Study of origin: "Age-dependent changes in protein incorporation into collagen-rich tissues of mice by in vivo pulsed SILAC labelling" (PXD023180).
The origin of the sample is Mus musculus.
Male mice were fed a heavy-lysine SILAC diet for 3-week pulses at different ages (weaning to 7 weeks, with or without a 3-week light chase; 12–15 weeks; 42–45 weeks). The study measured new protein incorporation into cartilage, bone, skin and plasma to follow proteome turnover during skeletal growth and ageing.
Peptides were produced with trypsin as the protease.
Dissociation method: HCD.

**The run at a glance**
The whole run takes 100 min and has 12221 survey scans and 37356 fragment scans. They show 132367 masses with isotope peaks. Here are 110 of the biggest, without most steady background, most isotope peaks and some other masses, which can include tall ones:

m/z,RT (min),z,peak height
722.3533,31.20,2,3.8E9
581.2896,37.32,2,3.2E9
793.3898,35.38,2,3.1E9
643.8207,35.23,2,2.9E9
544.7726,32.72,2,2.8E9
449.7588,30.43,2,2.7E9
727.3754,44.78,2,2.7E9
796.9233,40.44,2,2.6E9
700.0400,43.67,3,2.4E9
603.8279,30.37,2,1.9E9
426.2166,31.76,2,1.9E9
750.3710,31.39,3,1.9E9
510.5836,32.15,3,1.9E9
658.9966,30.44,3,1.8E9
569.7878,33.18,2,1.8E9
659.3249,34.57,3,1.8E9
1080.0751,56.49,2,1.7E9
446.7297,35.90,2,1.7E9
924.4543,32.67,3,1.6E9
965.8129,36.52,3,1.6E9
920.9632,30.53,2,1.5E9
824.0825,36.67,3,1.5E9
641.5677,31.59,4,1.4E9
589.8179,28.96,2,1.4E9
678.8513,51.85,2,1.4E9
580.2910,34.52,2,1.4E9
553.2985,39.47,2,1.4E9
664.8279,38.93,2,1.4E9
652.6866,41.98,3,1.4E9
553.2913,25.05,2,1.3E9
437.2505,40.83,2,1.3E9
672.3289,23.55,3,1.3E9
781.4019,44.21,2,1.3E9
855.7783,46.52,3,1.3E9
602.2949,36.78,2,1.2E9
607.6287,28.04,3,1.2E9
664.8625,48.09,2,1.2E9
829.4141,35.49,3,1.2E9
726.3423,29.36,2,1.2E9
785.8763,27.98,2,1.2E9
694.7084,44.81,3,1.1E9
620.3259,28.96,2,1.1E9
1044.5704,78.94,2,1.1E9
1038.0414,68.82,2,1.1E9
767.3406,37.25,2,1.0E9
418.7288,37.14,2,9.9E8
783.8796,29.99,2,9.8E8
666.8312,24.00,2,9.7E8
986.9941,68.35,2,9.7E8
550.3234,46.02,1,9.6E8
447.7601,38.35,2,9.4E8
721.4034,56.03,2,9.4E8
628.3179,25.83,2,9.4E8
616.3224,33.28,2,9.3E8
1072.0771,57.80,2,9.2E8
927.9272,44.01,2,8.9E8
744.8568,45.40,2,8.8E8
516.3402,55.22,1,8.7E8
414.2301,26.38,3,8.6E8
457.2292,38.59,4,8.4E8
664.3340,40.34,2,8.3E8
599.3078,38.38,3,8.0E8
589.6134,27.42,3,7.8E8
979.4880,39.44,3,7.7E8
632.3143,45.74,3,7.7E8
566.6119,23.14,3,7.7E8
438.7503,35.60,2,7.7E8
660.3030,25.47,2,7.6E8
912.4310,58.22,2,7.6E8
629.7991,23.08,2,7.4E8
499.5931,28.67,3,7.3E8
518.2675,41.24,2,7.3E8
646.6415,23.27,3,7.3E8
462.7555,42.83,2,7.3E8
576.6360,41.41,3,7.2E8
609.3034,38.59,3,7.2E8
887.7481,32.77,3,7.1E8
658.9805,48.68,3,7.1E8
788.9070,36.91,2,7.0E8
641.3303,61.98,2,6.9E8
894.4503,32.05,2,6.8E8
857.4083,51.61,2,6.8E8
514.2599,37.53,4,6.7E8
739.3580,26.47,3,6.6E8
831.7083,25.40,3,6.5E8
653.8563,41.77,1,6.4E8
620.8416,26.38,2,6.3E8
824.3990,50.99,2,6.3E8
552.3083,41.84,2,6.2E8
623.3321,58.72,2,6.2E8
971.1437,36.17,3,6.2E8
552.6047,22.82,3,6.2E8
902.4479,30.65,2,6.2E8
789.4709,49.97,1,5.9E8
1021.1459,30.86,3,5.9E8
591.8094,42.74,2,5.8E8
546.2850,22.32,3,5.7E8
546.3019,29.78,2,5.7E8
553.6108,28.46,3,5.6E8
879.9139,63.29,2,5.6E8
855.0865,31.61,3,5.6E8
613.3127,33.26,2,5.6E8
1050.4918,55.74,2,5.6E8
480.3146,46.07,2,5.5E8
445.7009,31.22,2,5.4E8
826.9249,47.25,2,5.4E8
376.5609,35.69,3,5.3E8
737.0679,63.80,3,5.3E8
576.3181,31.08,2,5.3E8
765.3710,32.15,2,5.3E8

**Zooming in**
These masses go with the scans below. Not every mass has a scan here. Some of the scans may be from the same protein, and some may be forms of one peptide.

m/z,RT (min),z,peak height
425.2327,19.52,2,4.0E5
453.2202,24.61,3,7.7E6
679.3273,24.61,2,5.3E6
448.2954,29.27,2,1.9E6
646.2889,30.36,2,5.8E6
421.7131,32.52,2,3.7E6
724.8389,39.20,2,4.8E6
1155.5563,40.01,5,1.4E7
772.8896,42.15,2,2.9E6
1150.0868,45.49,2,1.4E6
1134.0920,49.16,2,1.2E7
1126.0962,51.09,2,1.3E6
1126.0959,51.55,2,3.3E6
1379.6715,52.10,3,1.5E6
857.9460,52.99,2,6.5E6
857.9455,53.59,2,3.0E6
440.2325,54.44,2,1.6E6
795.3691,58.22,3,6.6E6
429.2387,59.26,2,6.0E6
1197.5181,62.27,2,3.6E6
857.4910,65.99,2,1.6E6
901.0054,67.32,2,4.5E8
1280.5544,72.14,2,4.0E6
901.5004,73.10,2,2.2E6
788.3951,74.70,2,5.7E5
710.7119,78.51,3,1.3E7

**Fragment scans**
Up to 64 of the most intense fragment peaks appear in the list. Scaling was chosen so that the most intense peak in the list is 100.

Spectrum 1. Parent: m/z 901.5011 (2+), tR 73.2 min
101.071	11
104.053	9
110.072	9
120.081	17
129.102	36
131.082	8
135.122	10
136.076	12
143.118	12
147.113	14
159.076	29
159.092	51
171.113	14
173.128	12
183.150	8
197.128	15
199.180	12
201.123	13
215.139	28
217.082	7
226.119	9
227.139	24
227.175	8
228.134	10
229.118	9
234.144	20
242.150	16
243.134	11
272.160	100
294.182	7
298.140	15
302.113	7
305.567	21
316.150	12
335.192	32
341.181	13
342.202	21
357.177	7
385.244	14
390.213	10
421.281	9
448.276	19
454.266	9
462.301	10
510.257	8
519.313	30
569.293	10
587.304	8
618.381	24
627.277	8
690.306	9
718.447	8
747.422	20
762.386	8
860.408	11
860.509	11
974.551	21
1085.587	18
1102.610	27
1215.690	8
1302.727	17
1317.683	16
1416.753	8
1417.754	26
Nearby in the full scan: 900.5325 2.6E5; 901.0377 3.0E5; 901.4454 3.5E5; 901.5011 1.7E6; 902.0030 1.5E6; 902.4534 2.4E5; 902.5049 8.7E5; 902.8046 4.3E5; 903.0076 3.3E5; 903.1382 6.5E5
ID: SALLDSIQNLQ(+0.98)VALTSK, probability 0.98
Peak labels:
* 272.16 = b3
* 129.10 = y1-H2O
* 335.19 = y3
* 519.31 = y5
* 159.08 = b2
* 215.14 = internal LT
* 1102.61 = y10
* 1417.75 = y13
* 618.38 = y6
* 342.20 = internal LLD
* 974.55 = y9
* 747.42 = y7
* 234.14 = y2
* 448.28 = y4
* 1085.59 = y10-NH3
* 1302.73 = y12
* 242.15 = internal IQ
* 197.13 = internal LT-H2O
* 298.14 = internal LDS-H2O
* 171.11 = internal VA
* 147.11 = y1
* 385.24 = b4
* 201.12 = internal SI
* 143.12 = internal VA-CO
* 173.13 = internal SI-CO
* 316.15 = internal LDS
* 199.18 = internal LL-CO
* 243.13 = internal LQ(+0.98)
* 860.51 = y8
* 101.07 = imm(Q)
* 228.13 = internal NL
* 569.29 = b6-H2O
* 229.12 = internal LD
* 227.18 = internal LL
* 1215.69 = y11
* 131.08 = a2
* 587.30 = b6
* 357.18 = internal NLQ(+0.98)

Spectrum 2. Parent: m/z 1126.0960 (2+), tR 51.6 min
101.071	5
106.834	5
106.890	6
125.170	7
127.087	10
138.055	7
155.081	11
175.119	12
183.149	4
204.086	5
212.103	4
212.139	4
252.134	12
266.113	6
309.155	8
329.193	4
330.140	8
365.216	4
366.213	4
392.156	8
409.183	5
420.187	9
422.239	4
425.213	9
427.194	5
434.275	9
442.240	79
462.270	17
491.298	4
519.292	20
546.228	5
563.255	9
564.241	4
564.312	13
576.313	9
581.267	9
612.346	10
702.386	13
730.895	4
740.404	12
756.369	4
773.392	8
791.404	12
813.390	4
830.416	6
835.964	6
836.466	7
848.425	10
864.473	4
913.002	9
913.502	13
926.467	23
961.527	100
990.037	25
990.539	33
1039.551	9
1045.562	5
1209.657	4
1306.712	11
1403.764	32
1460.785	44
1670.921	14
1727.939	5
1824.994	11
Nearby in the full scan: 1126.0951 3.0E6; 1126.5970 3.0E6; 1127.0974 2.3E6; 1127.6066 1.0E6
ID: GSQGPPGPIGPPGLIGEQGIP(+15.99)GPR, probability 0.90
Peak labels:
* 961.53 = y20^2
* 442.24 = y4
* 1460.79 = y15
* 990.54 = y21^2+i
* 1403.76 = y14
* 990.04 = y21^2
* 926.47 = y9
* 519.29 = internal PPGPIG
* 462.27 = internal PPGPI
* 1670.92 = y17
* 913.50 = y19^2+i
* 702.39 = y14^2
* 175.12 = y1
* 740.40 = y7
* 791.40 = b9
* 252.13 = internal GPP
* 155.08 = internal GP
* 1306.71 = y13
* 1824.99 = y19
* 612.35 = y6
* 848.43 = b10
* 127.09 = internal GP-CO
* 563.26 = b7-H2O
* 581.27 = b7
* 913.00 = y19^2
* 425.21 = y4-NH3
* 1039.55 = y10
* 773.39 = b9-H2O
* 330.14 = b4
* 309.16 = internal GPPG
* 836.47 = y17^2+i
* 830.42 = b10-H2O
* 835.96 = y17^2
* 427.19 = b5
* 1045.56 = y22-NH3^2
* 409.18 = b5-H2O
* 101.07 = imm(Q)
* 1727.94 = y18
* 864.47 = y18^2
* 1209.66 = y12
* 365.22 = internal PGPI
* 422.24 = internal PGPIG
* 564.24 = b7-NH3
* 730.90 = y15^2
* 329.19 = y3

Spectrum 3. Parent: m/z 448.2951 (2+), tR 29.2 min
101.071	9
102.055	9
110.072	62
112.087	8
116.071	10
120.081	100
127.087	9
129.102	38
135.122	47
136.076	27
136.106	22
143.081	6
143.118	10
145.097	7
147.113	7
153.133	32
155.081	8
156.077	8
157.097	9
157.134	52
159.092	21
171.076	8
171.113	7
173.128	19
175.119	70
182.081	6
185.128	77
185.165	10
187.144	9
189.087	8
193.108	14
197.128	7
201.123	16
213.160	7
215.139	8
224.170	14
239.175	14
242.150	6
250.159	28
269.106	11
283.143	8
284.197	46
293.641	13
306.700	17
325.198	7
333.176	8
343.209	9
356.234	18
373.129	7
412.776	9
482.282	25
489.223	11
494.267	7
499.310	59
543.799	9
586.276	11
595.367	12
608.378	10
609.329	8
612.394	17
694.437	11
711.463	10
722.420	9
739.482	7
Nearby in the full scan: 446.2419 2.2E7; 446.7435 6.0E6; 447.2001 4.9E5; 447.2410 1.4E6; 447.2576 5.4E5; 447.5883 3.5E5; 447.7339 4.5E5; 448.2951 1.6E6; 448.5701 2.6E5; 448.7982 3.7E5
ID: ALVLPARR, probability 0.98
Peak labels:
* 185.13 = b2
* 175.12 = y1
* 499.31 = y4
* 157.13 = a2
* 284.20 = b3
* 250.16 = y4^2
* 482.28 = y4-NH3
* 356.23 = y6^2
* 306.70 = y5^2
* 612.39 = y5
* 595.37 = y5-NH3
* 694.44 = y6-NH3
* 711.46 = y6
* 412.78 = y7^2
* 112.09 = imm(R-NH3)
* 325.20 = internal PAR

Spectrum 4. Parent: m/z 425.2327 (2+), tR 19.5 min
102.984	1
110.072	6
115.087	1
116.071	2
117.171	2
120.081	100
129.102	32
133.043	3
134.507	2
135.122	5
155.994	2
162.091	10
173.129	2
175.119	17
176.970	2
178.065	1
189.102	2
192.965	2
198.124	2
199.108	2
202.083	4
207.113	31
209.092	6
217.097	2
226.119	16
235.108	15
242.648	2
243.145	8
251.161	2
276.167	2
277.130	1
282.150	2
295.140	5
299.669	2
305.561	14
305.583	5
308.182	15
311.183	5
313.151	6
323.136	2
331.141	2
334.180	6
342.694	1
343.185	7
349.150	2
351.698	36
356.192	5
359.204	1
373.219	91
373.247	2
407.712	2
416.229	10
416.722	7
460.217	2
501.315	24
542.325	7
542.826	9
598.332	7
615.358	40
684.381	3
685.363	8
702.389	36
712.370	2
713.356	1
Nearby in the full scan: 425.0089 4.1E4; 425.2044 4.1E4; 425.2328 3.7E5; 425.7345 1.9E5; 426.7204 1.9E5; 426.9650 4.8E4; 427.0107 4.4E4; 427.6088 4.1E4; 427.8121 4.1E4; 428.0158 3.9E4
ID: FSNKPTR, probability 0.99
Peak labels:
* 120.08 = imm(F)
* 373.22 = y3
* 615.36 = y5
* 351.70 = y6^2
* 702.39 = y6
* 207.11 = a2
* 501.32 = y4
* 175.12 = y1
* 235.11 = b2
* 308.18 = y5^2
* 416.23 = parent-H2O^2
* 685.36 = y6-NH3
* 243.15 = internal NK
* 598.33 = y5-NH3
* 343.19 = y6-NH3^2
* 416.72 = parent-NH3^2
* 356.19 = y3-NH3
* 202.08 = internal SN
* 684.38 = y6-H2O
* 276.17 = y2
* 299.67 = y5-NH3^2
* 331.14 = b3-H2O
* 251.16 = y4^2
* 242.65 = y4-NH3^2
* 199.11 = internal PT
* 349.15 = b3
* 460.22 = b4-NH3
* 217.10 = b2-H2O
* 342.69 = y6-H2O^2

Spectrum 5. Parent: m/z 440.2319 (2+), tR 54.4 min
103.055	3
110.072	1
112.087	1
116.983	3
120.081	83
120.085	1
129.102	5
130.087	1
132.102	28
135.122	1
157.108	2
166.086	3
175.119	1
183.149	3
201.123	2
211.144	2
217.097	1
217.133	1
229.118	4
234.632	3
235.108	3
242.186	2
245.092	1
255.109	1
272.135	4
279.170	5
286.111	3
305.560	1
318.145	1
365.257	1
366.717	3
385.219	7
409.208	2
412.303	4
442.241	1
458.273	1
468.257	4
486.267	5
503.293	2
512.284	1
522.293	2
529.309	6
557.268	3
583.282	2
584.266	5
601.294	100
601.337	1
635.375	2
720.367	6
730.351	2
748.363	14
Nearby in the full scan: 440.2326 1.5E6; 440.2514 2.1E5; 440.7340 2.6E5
ID: RDLTDFL, probability 0.98
Peak labels:
* 601.29 = b5
* 120.08 = imm(F)
* 132.10 = y1
* 748.36 = b6
* 385.22 = b3
* 720.37 = a6
* 279.17 = y2
* 486.27 = b4
* 584.27 = b5-NH3
* 272.14 = b2
* 229.12 = internal DL
* 468.26 = b4-H2O
* 234.63 = b4-H2O^2
* 201.12 = internal DL-CO
* 583.28 = b5-H2O
* 730.35 = b6-H2O
* 255.11 = b2-NH3
* 112.09 = imm(R-NH3)
* 458.27 = a4

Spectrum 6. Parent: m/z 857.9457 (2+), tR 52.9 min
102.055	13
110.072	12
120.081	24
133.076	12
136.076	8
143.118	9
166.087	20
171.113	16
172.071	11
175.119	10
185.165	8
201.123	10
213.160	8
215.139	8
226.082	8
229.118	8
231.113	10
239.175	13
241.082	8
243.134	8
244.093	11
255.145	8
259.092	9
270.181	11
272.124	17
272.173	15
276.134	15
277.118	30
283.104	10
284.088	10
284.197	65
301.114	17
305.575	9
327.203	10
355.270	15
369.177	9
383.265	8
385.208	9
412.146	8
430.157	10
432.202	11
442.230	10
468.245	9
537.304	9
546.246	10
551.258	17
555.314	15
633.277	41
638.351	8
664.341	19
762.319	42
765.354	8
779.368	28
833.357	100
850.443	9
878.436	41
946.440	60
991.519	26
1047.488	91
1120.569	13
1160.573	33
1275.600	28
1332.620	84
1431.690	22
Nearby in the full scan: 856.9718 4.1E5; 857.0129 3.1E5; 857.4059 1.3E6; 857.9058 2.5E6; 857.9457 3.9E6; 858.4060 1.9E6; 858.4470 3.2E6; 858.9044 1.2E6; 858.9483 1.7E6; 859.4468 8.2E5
ID: LGIVGDLTIAESNC(+57.02)PR, probability 0.99
Peak labels:
* 833.36 = y7
* 1047.49 = y9
* 1332.62 = y12
* 284.20 = b3
* 946.44 = y8
* 762.32 = y6
* 633.28 = y5
* 1160.57 = y10
* 1275.60 = y11
* 1431.69 = y13
* 272.12 = internal VGD
* 171.11 = b2
* 272.17 = y2
* 355.27 = a4
* 555.31 = b6
* 102.06 = imm(E)
* 432.20 = y3
* 270.18 = internal GIV
* 175.12 = y1
* 327.20 = internal GIVG
* 546.25 = y4
* 201.12 = internal DL-CO
* 385.21 = internal IVGD
* 143.12 = a2
* 537.30 = b6-H2O
* 185.17 = internal IV-CO
* 215.14 = internal LT
* 229.12 = internal DL
* 383.27 = b4
* 213.16 = internal IV
* 255.15 = y2-NH3

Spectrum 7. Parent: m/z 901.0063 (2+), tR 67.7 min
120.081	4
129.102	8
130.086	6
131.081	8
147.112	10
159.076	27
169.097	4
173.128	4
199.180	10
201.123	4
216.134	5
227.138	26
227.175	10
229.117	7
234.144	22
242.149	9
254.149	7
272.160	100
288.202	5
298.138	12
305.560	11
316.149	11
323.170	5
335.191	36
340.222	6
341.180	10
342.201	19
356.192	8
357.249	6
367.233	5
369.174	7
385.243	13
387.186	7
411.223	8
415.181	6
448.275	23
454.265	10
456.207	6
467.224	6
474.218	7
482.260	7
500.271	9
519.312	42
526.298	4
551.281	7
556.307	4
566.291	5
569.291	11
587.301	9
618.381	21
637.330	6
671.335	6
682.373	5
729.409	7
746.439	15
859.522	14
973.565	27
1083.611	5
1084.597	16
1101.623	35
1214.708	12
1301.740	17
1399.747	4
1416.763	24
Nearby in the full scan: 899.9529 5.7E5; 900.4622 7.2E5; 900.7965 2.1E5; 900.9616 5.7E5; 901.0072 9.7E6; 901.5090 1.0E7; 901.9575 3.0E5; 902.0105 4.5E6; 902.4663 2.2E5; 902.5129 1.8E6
Against scan 1, the neutral mass is about 0.99 Da lighter. Recurring here: scan 1's b4, b6, y1, y2, y3, y4, y5 and y6. Shifted by that mass: that scan's y7 to 746.44, y8 to 859.52, y9 to 973.57, y10 to 1101.62, y11 to 1214.71.
ID: SALLDSIQNLQVALTSK, probability 0.99
Peak labels:
* 272.16 = b3
* 519.31 = y5
* 335.19 = y3
* 1101.62 = y10
* 159.08 = b2
* 973.57 = y9
* 1416.76 = y13
* 448.28 = y4
* 234.14 = y2
* 618.38 = y6
* 342.20 = internal LLD
* 1301.74 = y12
* 1084.60 = y10-NH3
* 746.44 = y7
* 859.52 = y8
* 385.24 = b4
* 1214.71 = y11
* 298.14 = internal LDS-H2O
* 569.29 = b6-H2O
* 316.15 = internal LDS
* 199.18 = internal LL-CO
* 147.11 = y1
* 227.18 = internal LL
* 587.30 = b6
* 500.27 = b5
* 242.15 = internal IQ
* 356.19 = internal IQN
* 129.10 = y1-H2O
* 131.08 = a2
* 482.26 = b5-H2O
* 254.15 = b3-H2O
* 229.12 = internal LD
* 729.41 = y7-NH3
* 357.25 = a4
* 130.09 = y1-NH3
* 682.37 = b7-H2O
* 367.23 = b4-H2O
* 1083.61 = y10-H2O
* 216.13 = y2-H2O
* 173.13 = internal SI-CO
* 201.12 = internal SI
* 1399.75 = y13-NH3

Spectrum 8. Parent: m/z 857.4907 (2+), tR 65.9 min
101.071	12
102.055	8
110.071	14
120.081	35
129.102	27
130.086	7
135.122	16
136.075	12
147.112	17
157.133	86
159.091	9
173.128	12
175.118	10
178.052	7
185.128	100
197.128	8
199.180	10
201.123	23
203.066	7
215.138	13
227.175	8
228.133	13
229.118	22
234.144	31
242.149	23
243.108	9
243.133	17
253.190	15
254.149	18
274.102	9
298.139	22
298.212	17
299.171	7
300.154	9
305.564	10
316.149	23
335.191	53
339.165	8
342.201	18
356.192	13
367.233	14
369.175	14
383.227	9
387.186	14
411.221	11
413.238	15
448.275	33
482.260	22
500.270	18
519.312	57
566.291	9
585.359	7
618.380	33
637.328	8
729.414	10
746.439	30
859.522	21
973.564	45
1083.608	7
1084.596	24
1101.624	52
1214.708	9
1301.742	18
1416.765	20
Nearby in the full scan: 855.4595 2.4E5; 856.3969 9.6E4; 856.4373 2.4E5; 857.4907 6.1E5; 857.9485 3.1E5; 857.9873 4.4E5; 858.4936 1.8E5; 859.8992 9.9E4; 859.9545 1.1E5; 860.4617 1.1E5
Compared with scan 7, this peptide measures about 87.03 Da lighter. Shared peaks include scan 7's y6, y7, y8, y9, y10, y11, y12 and y13. Shifted by that mass: scan 7's b3 to 185.13 (b2 here), b4 to 298.21 (b3 here), b5 to 413.24 (b4 here), b6 to 500.27 (b5 here).
ID: ALLDSIQNLQVALTSK, probability 0.99
Peak labels:
* 185.13 = b2
* 157.13 = a2
* 519.31 = y5
* 335.19 = y3
* 1101.62 = y10
* 973.56 = y9
* 448.28 = y4
* 618.38 = y6
* 234.14 = y2
* 746.44 = y7
* 129.10 = y1-H2O
* 1084.60 = y10-NH3
* 201.12 = internal SI
* 316.15 = internal LDS
* 242.15 = internal IQ
* 298.14 = internal LDS-H2O
* 229.12 = internal LD
* 482.26 = b5-H2O
* 859.52 = y8
* 1416.77 = y13
* 500.27 = b5
* 1301.74 = y12
* 342.20 = internal LLD
* 147.11 = y1
* 298.21 = b3
* 413.24 = b4
* 356.19 = internal IQN
* 215.14 = internal LT
* 228.13 = internal NL
* 173.13 = internal SI-CO
* 101.07 = imm(Q)
* 729.41 = y7-NH3
* 199.18 = internal LL-CO
* 243.11 = internal QN
* 1214.71 = y11
* 227.18 = internal LL
* 197.13 = internal LT-H2O
* 130.09 = y1-NH3
* 1083.61 = y10-H2O
* 299.17 = internal QVA
* 203.07 = internal DS

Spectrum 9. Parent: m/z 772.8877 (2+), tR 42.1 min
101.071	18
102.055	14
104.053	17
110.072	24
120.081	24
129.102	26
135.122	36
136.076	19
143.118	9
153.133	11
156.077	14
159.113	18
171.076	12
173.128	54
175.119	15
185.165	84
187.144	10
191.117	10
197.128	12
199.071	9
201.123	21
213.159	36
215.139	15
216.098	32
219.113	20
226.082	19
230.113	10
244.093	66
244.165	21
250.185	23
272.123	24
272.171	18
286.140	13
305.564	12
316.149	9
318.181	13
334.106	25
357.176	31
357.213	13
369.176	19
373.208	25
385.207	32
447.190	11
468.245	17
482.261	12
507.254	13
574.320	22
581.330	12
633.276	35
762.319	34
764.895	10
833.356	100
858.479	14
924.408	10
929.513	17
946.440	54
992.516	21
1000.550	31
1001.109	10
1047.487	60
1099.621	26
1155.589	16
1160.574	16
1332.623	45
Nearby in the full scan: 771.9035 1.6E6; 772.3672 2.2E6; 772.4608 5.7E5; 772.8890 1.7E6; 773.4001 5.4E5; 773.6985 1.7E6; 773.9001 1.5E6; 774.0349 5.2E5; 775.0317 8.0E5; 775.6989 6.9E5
Relative to scan 6, the neutral mass is about 170.12 Da lighter. Shared peaks include that scan's y2, y5, y6, y7, y8, y9, y10 and y12. Shifted by that mass: that scan's b6 to 385.21 (b4 here).
ID: IVGDLTIAESNC(+57.02)PR, probability 0.99
Peak labels:
* 833.36 = y7
* 185.17 = a2
* 1047.49 = y9
* 946.44 = y8
* 1332.62 = y12
* 213.16 = b2
* 633.28 = y5
* 762.32 = y6
* 385.21 = b4
* 272.12 = internal VGD
* 272.17 = y2
* 1160.57 = y10
* 175.12 = y1
* 102.06 = imm(E)
* 286.14 = internal GDL
* 357.21 = a4
* 581.33 = b6-H2O

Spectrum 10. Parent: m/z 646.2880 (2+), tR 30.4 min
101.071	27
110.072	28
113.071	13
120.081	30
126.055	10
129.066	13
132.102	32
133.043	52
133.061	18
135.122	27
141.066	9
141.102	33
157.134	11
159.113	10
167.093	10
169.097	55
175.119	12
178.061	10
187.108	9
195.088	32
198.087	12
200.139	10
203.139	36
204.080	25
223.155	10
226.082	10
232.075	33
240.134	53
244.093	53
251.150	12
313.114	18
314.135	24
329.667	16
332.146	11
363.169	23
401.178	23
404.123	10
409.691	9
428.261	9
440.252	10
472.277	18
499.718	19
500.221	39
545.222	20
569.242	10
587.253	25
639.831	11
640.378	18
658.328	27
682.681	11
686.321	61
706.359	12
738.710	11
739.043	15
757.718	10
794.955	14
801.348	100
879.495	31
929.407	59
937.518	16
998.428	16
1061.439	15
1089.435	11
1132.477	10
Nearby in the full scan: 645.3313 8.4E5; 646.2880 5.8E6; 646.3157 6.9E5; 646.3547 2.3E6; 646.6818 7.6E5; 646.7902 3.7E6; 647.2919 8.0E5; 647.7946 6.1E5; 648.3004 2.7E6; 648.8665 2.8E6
ID: GNRGDSVDQC(+57.02)AL, probability 0.99
Peak labels:
* 801.35 = b8
* 686.32 = b7
* 929.41 = b9
* 133.04 = imm(C(cam))
* 500.22 = b5
* 203.14 = y2
* 132.10 = y1
* 101.07 = imm(Q)
* 658.33 = a7
* 587.25 = b6
* 363.17 = y3
* 401.18 = b8^2
* 545.22 = b10^2
* 1061.44 = a10
* 1089.44 = b10
* 569.24 = b6-H2O
* 404.12 = internal DQC(+57.02)

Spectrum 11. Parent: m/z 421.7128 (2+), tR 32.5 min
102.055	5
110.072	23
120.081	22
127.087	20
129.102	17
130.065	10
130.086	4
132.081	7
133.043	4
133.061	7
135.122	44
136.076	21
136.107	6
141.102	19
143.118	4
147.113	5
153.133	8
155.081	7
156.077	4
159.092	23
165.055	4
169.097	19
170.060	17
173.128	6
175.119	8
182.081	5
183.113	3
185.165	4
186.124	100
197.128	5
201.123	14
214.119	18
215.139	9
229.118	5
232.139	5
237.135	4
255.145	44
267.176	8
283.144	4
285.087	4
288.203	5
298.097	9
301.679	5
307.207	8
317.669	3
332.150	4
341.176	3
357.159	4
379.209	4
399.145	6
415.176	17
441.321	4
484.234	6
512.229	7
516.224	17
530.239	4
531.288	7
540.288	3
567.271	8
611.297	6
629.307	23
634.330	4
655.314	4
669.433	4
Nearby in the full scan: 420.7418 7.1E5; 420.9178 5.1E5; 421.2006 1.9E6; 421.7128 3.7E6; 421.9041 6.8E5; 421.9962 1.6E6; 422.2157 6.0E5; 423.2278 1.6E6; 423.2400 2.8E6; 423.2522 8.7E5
ID: NVLTC(+57.02)HV, probability 0.95
Peak labels:
* 186.12 = a2
* 255.15 = y2
* 629.31 = y5
* 110.07 = imm(H)
* 214.12 = b2
* 516.22 = y4
* 415.18 = y3
* 512.23 = internal LTC(+57.02)H
* 611.30 = y5-H2O
* 399.15 = internal TC(+57.02)H
* 237.14 = y2-H2O
* 133.04 = imm(C(cam))

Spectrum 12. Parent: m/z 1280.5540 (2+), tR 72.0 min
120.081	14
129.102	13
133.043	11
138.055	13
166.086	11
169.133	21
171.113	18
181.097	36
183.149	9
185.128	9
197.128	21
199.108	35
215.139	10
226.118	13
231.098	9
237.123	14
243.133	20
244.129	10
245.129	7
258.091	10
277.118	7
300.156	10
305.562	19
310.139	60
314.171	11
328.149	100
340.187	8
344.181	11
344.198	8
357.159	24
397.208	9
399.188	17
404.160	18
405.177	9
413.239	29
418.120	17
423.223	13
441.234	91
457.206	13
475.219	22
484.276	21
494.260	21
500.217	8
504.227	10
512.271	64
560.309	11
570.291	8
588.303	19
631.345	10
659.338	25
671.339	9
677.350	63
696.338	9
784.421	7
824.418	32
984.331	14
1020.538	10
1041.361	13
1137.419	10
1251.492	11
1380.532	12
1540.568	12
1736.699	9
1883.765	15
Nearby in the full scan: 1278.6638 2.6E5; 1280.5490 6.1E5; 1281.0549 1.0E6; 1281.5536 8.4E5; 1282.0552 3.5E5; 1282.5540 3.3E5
ID: DKC(+57.02)PC(+57.02)C(+57.02)YGPLEC(+57.02)PVFPTELAF, probability 0.99
Peak labels:
* 328.15 = internal PTE
* 441.23 = internal PTEL
* 512.27 = internal PTELA
* 677.35 = y6
* 310.14 = internal PTE-H2O
* 824.42 = y7
* 659.34 = y6-H2O
* 357.16 = internal C(+57.02)PV
* 475.22 = internal FPTE
* 404.16 = b3
* 418.12 = internal C(+57.02)PC(+57.02)
* 1883.77 = b15
* 984.33 = b7
* 120.08 = imm(F)
* 237.12 = y2
* 226.12 = b2-H2O
* 1041.36 = b8
* 1380.53 = b11
* 1540.57 = b12
* 314.17 = internal ELA
* 133.04 = imm(C(cam))
* 344.18 = internal TEL
* 1251.49 = b10
* 166.09 = y1
* 504.23 = internal C(+57.02)PVF
* 1020.54 = y9
* 244.13 = b2
* 671.34 = internal PVFPTE
* 397.21 = internal GPLE
* 1736.70 = b14
* 696.34 = internal PLEC(+57.02)PV
* 500.22 = internal PLEC(+57.02)
* 344.20 = internal PVF
* 340.19 = internal PLE

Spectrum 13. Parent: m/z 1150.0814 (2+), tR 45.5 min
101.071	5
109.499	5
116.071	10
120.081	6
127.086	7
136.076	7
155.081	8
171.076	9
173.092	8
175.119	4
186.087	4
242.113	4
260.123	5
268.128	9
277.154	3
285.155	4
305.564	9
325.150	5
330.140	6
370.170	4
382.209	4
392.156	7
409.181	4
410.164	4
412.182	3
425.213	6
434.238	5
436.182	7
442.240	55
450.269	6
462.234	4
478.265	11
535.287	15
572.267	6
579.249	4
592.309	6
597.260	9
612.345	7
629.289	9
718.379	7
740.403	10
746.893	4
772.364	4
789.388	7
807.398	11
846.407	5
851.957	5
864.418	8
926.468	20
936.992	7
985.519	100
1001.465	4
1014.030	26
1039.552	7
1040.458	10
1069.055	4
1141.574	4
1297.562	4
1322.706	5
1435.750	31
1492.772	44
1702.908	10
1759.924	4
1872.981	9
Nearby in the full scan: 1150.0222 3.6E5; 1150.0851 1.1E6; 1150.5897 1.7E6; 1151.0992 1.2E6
ID: GSQGPP(+15.99)GPIGP(+15.99)P(+15.99)GLIGEQGIP(+15.99)GPR, probability 0.35
Peak labels:
* 985.52 = y20^2
* 442.24 = y4
* 1492.77 = y15
* 1435.75 = y14
* 1014.03 = y21^2
* 926.47 = y9
* 535.29 = internal PP(+15.99)GPIG
* 478.27 = internal PP(+15.99)GPI
* 807.40 = b9
* 740.40 = y7
* 1702.91 = y17
* 268.13 = internal GPP(+15.99)
* 171.08 = internal P(+15.99)G
* 597.26 = b7
* 1872.98 = y19
* 155.08 = internal GP
* 864.42 = b10
* 936.99 = y19^2
* 612.35 = y6
* 1039.55 = y10
* 718.38 = y14^2
* 127.09 = internal GP-CO
* 789.39 = b9-H2O
* 330.14 = b4
* 425.21 = y4-NH3
* 1322.71 = y13
* 851.96 = y17^2
* 101.07 = imm(Q)
* 846.41 = b10-H2O
* 325.15 = internal GPP(+15.99)G
* 579.25 = b7-H2O
* 186.09 = internal QG
* 370.17 = internal SQGP
* 175.12 = y1
* 409.18 = b5-H2O
* 1141.57 = parent-NH3^2
* 746.89 = y15^2
* 1759.92 = y18
* 410.16 = b5-NH3
* 1069.06 = y22-H2O^2

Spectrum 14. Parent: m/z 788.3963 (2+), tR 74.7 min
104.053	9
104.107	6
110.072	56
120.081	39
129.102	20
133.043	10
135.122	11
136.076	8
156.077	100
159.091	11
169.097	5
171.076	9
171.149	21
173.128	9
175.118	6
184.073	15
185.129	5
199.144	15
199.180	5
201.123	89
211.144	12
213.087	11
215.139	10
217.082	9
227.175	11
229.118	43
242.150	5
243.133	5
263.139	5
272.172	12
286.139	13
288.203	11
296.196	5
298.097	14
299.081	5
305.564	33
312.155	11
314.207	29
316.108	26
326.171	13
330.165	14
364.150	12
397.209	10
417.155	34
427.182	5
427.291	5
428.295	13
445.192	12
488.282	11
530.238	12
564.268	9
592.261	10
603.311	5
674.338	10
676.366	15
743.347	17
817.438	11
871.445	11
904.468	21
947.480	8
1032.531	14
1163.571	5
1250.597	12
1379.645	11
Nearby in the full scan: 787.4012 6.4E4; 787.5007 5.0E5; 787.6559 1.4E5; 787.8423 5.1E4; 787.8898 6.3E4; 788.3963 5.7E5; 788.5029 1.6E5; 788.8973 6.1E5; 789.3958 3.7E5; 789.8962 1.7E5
ID: DLTDFLKNVLTC(+57.02)H, probability 0.99
Peak labels:
* 156.08 = y1
* 201.12 = a2
* 110.07 = imm(H)
* 229.12 = b2
* 120.08 = imm(F)
* 417.16 = y3
* 314.21 = internal VLT
* 316.11 = y2
* 743.35 = y6
* 298.10 = y2-H2O
* 330.17 = b3
* 445.19 = b4
* 364.15 = internal TDF
* 530.24 = y4
* 312.16 = b3-H2O
* 871.45 = y7
* 592.26 = b5
* 674.34 = y11^2
* 133.04 = imm(C(cam))
* 215.14 = internal LT
* 217.08 = internal TD
* 564.27 = a5
* 947.48 = b8
* 296.20 = internal VLT-H2O
* 427.18 = b4-H2O

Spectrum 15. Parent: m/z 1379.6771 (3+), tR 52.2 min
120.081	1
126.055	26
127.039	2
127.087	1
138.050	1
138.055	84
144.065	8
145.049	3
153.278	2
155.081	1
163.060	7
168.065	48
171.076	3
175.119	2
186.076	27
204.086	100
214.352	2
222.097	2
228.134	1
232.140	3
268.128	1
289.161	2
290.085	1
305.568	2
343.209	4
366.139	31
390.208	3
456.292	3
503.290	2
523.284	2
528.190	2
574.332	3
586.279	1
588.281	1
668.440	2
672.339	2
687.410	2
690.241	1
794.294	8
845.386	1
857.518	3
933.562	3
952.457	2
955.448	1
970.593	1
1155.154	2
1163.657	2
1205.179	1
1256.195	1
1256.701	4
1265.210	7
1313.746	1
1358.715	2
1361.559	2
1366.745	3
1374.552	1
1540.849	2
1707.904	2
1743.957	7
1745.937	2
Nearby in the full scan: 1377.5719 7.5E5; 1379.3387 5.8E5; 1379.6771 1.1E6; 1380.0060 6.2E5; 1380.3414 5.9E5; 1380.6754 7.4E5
ID: QLINALQINNTAVGHALVLPAR carrying about 1810 Da of N-glycan of unsettled composition, taking the precursor as the M+1 isotope peak, probability 0.90
Peak labels:
* 204.09 = ox HexNAc
* 138.06 = ox HexNAc fragment
* 168.07 = ox HexNAc-2H2O
* 366.14 = ox HexHexNAc
* 186.08 = ox HexNAc-H2O
* 144.07 = ox HexNAc fragment
* 1265.21 = Y1^2
* 343.21 = y3
* 456.29 = y4
* 933.56 = y9
* 1366.75 = Y2^2
* 175.12 = y1
* 523.28 = b5-NH3
* 528.19 = ox Hex2HexNAc
* 668.44 = y6
* 228.13 = internal IN

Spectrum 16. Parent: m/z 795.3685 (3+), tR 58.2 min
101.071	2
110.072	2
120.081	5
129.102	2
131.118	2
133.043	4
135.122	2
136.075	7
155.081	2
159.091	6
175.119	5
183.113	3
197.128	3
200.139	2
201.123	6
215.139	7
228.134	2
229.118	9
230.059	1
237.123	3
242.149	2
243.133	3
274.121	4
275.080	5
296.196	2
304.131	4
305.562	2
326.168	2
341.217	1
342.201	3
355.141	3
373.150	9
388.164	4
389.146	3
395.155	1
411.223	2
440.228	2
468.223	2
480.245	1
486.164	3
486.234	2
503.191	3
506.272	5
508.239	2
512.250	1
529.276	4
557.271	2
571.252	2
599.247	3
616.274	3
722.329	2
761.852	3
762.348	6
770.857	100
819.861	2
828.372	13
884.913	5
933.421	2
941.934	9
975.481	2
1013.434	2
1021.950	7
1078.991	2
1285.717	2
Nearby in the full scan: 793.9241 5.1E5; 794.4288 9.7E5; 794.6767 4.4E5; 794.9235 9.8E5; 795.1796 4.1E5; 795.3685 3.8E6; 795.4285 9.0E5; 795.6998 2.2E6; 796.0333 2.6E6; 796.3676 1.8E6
ID: LDIC(+57.02)NIDPSC(+57.02)GFGSWRPSFR, probability 0.90
Peak labels:
* 770.86 = y13^2
* 828.37 = y14^2
* 229.12 = b2
* 941.93 = y16^2
* 1021.95 = y17^2
* 762.35 = y13-NH3^2
* 159.09 = imm(W)
* 201.12 = a2
* 275.08 = internal C(+57.02)N
* 506.27 = y4
* 175.12 = y1
* 884.91 = y15^2
* 120.08 = imm(F)
* 133.04 = imm(C(cam))
* 274.12 = internal IC(+57.02)
* 388.16 = internal IC(+57.02)N
* 503.19 = internal DIC(+57.02)N
* 761.85 = y13-H2O^2
* 389.15 = internal DIC(+57.02)
* 342.20 = b3
* 599.25 = b5-NH3
* 616.27 = b5
* 326.17 = internal IDP
* 819.86 = y14-NH3^2
* 722.33 = y12^2
* 228.13 = internal NI
* 1013.43 = y17-NH3^2
* 975.48 = y8-NH3
* 200.14 = internal NI-CO
* 933.42 = y16-NH3^2

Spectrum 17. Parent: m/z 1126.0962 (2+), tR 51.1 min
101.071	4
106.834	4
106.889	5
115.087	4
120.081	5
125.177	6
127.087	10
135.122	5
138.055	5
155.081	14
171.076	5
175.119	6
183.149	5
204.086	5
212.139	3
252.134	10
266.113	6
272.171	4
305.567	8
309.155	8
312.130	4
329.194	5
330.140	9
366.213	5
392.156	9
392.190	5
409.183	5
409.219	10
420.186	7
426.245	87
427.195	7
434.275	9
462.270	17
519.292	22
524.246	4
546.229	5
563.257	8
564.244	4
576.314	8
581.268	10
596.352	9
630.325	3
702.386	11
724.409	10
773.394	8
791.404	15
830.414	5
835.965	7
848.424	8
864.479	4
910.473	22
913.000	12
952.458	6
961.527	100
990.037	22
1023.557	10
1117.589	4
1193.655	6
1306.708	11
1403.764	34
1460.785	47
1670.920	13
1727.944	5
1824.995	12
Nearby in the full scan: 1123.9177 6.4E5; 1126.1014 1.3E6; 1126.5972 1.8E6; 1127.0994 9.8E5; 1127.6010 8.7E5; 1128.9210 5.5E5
Same precursor as scan 2 and at about the same time. A modification may sit on another residue here, which would move the fragments between the two sites. Recurring here: that scan's y17, y17^2, y18, y18^2, y19, y19^2, y20^2 and y21^2.
ID: GSQGPPGPIGPP(+15.99)GLIGEQGIPGPR, probability 0.90
Peak labels:
* 961.53 = y20^2
* 426.25 = y4
* 1460.79 = y15
* 1403.76 = y14
* 990.04 = y21^2
* 910.47 = y9
* 519.29 = internal PPGPIG
* 462.27 = internal PPGPI
* 791.40 = b9
* 155.08 = internal GP
* 1670.92 = y17
* 1825.00 = y19
* 913.00 = y19^2
* 1306.71 = y13
* 702.39 = y14^2
* 127.09 = internal GP-CO
* 252.13 = internal GPP
* 409.22 = y4-NH3
* 581.27 = b7
* 1023.56 = y10
* 724.41 = y7
* 330.14 = b4
* 596.35 = y6
* 848.42 = b10
* 773.39 = b9-H2O
* 309.16 = internal GPPG
* 563.26 = b7-H2O
* 427.20 = b5
* 835.97 = y17^2
* 1193.66 = y12
* 175.12 = y1
* 830.41 = b10-H2O
* 171.08 = internal P(+15.99)G
* 1727.94 = y18
* 409.18 = b5-H2O
* 329.19 = y3
* 1117.59 = parent-NH3^2
* 101.07 = imm(Q)
* 864.48 = y18^2
* 272.17 = y2
* 312.13 = b4-H2O
* 524.25 = b6
* 564.24 = b7-NH3

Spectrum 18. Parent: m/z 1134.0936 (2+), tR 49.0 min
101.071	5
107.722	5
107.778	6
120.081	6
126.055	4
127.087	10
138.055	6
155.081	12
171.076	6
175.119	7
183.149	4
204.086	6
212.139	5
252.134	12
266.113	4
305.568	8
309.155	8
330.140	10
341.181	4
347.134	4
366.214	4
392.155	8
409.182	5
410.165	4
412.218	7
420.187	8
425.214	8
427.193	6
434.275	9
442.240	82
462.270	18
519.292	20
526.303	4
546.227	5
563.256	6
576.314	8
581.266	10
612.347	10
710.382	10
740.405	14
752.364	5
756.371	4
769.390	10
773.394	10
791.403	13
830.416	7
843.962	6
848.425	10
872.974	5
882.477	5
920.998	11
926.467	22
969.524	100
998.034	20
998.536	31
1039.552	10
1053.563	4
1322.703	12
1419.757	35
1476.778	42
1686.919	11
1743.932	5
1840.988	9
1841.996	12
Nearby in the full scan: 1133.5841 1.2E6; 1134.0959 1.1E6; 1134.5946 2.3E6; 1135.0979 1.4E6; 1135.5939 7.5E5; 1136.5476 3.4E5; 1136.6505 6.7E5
Against scan 17, this peptide measures about 15.99 Da heavier. Recurring here: scan 17's b4, b5, b7, b9, b10 and y1. Moved by the same mass: that scan's y4 to 442.24, y6 to 612.35, y7 to 740.41, y9 to 926.47, y10 to 1039.55.
ID: GSQGPPGPIGPP(+15.99)GLIGEQGIP(+15.99)GPR, probability 0.65
Peak labels:
* 969.52 = y20^2
* 442.24 = y4
* 1476.78 = y15
* 1419.76 = y14
* 998.54 = y21^2+i
* 926.47 = y9
* 998.03 = y21^2
* 519.29 = internal PPGPIG
* 462.27 = internal PPGPI
* 740.41 = y7
* 791.40 = b9
* 155.08 = internal GP
* 1842.00 = y19+i
* 1322.70 = y13
* 252.13 = internal GPP
* 921.00 = y19^2
* 1686.92 = y17
* 581.27 = b7
* 612.35 = y6
* 127.09 = internal GP-CO
* 848.43 = b10
* 773.39 = b9-H2O
* 330.14 = b4
* 1039.55 = y10
* 710.38 = y14^2
* 1840.99 = y19
* 309.16 = internal GPPG
* 425.21 = y4-NH3
* 830.42 = b10-H2O
* 412.22 = internal QGIP(+15.99)
* 175.12 = y1
* 843.96 = y17^2
* 171.08 = internal P(+15.99)G
* 563.26 = b7-H2O
* 427.19 = b5
* 409.18 = b5-H2O
* 1743.93 = y18
* 101.07 = imm(Q)
* 410.17 = b5-NH3
* 341.18 = internal GIP(+15.99)G

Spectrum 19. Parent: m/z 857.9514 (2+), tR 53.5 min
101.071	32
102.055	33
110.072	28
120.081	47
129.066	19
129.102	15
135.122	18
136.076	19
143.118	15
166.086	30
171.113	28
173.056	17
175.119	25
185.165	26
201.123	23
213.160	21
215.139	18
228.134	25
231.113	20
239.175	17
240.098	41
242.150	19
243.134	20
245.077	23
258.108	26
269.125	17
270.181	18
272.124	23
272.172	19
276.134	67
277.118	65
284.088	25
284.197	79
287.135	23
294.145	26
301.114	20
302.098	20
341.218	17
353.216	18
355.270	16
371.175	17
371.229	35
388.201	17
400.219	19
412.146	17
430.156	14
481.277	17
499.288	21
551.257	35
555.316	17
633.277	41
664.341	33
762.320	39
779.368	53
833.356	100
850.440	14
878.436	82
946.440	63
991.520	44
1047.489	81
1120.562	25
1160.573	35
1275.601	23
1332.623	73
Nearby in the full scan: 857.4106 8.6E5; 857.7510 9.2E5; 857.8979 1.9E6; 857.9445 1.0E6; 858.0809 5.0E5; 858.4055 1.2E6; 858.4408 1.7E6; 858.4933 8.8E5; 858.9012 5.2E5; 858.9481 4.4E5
The same precursor as scan 6. Shared peaks include that scan's y5, y6, y7, y8, y9, y10, y11 and y12.
ID: LGIVGDLTIAESNC(+57.02)PR, probability 0.90
Peak labels:
* 833.36 = y7
* 1047.49 = y9
* 284.20 = b3
* 1332.62 = y12
* 946.44 = y8
* 633.28 = y5
* 762.32 = y6
* 1160.57 = y10
* 102.06 = imm(E)
* 171.11 = b2
* 175.12 = y1
* 1275.60 = y11
* 272.12 = internal VGD
* 272.17 = y2
* 270.18 = internal GIV
* 555.32 = b6
* 143.12 = a2

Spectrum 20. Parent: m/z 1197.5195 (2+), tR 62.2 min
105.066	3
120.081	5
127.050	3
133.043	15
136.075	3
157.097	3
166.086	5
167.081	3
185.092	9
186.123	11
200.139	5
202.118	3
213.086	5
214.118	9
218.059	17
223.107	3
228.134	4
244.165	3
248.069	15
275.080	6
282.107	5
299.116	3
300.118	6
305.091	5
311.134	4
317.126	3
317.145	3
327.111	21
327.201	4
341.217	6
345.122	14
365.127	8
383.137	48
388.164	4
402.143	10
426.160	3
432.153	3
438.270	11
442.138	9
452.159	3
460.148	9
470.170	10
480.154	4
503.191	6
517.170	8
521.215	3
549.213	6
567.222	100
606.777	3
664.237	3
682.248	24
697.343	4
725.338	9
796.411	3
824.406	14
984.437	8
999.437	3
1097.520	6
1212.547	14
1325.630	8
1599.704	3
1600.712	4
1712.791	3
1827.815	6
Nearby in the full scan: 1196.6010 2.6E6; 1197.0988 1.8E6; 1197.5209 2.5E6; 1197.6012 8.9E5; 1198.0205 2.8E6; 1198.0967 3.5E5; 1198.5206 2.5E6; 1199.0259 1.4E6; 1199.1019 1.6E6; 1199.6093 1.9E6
ID: NVLTC(+57.02)HVC(+57.02)LDIC(+57.02)NIDPSC(+57.02)GF, probability 0.99
Peak labels:
* 567.22 = y5
* 383.14 = y3
* 682.25 = y6
* 327.11 = internal PSC(+57.02)-H2O
* 218.06 = internal C(+57.02)G
* 248.07 = internal SC(+57.02)
* 133.04 = imm(C(cam))
* 345.12 = internal PSC(+57.02)
* 1212.55 = b10
* 824.41 = b7
* 186.12 = a2
* 402.14 = internal PSC(+57.02)G
* 470.17 = y4
* 725.34 = b6
* 460.15 = internal DPSC(+57.02)
* 185.09 = internal PS
* 214.12 = b2
* 984.44 = b8
* 1325.63 = b11
* 365.13 = y3-H2O
* 300.12 = internal DPS
* 503.19 = internal DIC(+57.02)N
* 1827.82 = b15
* 549.21 = y5-H2O
* 1097.52 = b9
* 275.08 = internal C(+57.02)N
* 120.08 = imm(F)
* 213.09 = internal DP
* 282.11 = internal DPS-H2O
* 200.14 = internal NI-CO
* 305.09 = internal SC(+57.02)G
* 166.09 = y1
* 228.13 = internal NI
* 388.16 = internal IC(+57.02)N
* 697.34 = a6
* 327.20 = b3
* 1600.71 = b13+i
* 1712.79 = b14
* 1599.70 = b13
* 796.41 = a7
* 157.10 = internal PS-CO
* 664.24 = y6-H2O
* 223.11 = y2
* 167.08 = internal PS-H2O
* 452.16 = y4-H2O
* 606.78 = b10^2

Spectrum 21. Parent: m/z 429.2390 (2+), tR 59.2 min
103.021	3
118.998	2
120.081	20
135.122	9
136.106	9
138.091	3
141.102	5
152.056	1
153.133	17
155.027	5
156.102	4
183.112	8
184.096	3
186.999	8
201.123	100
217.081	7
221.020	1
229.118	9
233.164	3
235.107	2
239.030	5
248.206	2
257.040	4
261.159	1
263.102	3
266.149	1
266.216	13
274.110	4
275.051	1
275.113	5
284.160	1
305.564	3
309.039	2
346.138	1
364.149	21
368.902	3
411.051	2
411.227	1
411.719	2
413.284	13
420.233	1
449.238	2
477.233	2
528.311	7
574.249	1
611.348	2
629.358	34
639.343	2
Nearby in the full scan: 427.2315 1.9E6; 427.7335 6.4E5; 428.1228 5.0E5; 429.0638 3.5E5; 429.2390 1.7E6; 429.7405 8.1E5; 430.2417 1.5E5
ID: DLTDFLK(+6.02), probability 0.99
Peak labels:
* 201.12 = a2
* 629.36 = y5
* 364.15 = internal TDF
* 120.08 = imm(F)
* 153.13 = y1
* 266.22 = y2
* 413.28 = y3
* 135.12 = y1-H2O
* 136.11 = y1-NH3
* 229.12 = b2
* 217.08 = internal TD
* 528.31 = y4
* 263.10 = internal DF
* 233.16 = internal FL-CO
* 477.23 = internal LTDF
* 248.21 = y2-H2O
* 235.11 = internal DF-CO
* 611.35 = y5-H2O
* 261.16 = internal FL
* 346.14 = internal TDF-H2O
* 574.25 = b5-H2O
* 420.23 = parent-H2O^2

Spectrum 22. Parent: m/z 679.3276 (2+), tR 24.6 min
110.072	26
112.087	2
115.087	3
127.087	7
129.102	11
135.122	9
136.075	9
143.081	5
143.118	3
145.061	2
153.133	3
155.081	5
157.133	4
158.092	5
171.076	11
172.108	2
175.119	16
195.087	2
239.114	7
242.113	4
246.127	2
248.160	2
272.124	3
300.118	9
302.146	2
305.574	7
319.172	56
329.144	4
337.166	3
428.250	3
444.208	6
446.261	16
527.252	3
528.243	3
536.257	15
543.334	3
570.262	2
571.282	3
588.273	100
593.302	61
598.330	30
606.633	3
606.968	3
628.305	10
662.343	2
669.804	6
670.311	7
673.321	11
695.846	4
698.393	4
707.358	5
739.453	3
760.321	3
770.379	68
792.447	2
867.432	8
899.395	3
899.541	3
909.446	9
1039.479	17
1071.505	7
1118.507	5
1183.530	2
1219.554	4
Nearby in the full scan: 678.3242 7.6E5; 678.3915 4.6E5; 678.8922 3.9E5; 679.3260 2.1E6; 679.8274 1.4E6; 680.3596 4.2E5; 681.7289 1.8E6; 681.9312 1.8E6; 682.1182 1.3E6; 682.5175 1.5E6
ID: GDVGIRGDPGDSGR, probability 0.99
Peak labels:
* 588.27 = y6
* 770.38 = b8
* 593.30 = y12^2
* 319.17 = y3
* 598.33 = b6
* 1039.48 = b11
* 175.12 = y1
* 867.43 = b9
* 127.09 = internal PG-CO
* 155.08 = internal PG
* 158.09 = y1-NH3
* 329.14 = b4
* 760.32 = y8
* 272.12 = b3
* 899.40 = y9-NH3
* 302.15 = y3-NH3
* 112.09 = imm(R-NH3)
* 570.26 = y6-H2O
* 1183.53 = b13
* 145.06 = a2

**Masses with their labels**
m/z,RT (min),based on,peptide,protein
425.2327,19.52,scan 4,FSNKPTR,Col6a3
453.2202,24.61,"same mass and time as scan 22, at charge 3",GDVGIRGDPGDSGR,Col6a3
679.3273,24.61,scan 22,GDVGIRGDPGDSGR,Col6a3
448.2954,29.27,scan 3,ALVLPARR,Col6a3
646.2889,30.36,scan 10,GNRGDSVDQC(+57.02)AL,Col6a3
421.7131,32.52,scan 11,NVLTC(+57.02)HV,Col6a3
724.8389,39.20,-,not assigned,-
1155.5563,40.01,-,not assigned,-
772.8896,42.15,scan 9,IVGDLTIAESNC(+57.02)PR,Col6a3
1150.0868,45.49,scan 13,GSQGPP(+15.99)GPIGP(+15.99)P(+15.99)GLIGEQGIP(+15.99)GPR (only a guess),"Col6a3, if the peptide is right"
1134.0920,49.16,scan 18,GSQGPPGPIGPP(+15.99)GLIGEQGIP(+15.99)GPR (uncertain),"Col6a3, if the peptide is right"
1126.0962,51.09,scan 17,GSQGPPGPIGPP(+15.99)GLIGEQGIPGPR,Col6a3
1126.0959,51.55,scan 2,GSQGPPGPIGPPGLIGEQGIP(+15.99)GPR,Col6a3
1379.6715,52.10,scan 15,"QLINALQINNTAVGHALVLPAR, glycosylated (about 1810 Da of glycan, composition uncertain), taking the precursor as the M+1 isotope peak",Col6a3
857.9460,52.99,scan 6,LGIVGDLTIAESNC(+57.02)PR,Col6a3
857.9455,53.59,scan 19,LGIVGDLTIAESNC(+57.02)PR,Col6a3
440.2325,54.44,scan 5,RDLTDFL,Col6a3
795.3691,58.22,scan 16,LDIC(+57.02)NIDPSC(+57.02)GFGSWRPSFR,Col6a3
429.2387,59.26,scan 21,DLTDFLK(+6.02),Col6a3
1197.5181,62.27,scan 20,NVLTC(+57.02)HVC(+57.02)LDIC(+57.02)NIDPSC(+57.02)GF,Col6a3
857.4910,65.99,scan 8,ALLDSIQNLQVALTSK,Col6a3
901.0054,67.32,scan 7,SALLDSIQNLQVALTSK,Col6a3
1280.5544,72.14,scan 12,DKC(+57.02)PC(+57.02)C(+57.02)YGPLEC(+57.02)PVFPTELAF,Col6a3
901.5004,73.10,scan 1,SALLDSIQNLQ(+0.98)VALTSK,Col6a3
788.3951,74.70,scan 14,DLTDFLKNVLTC(+57.02)H,Col6a3
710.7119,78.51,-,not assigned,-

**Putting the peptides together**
- Scans 1, 2, 3, 4, 5, 6, 7, 8, 9, 10, 11, 12, 14, 15, 16, 17, 19, 20, 21 and 22: 17 peptides of Collagen alpha-3(VI) chain (Col6a3, E9PWQ3). These scans cover residues 2146-2159, 2225-2248, 2365-2376, 2382-2402, 2423-2438, 2464-2480, 2512-2518 and 2547-2604 of its 3284 residues. Scans 13 and 18 may belong here too.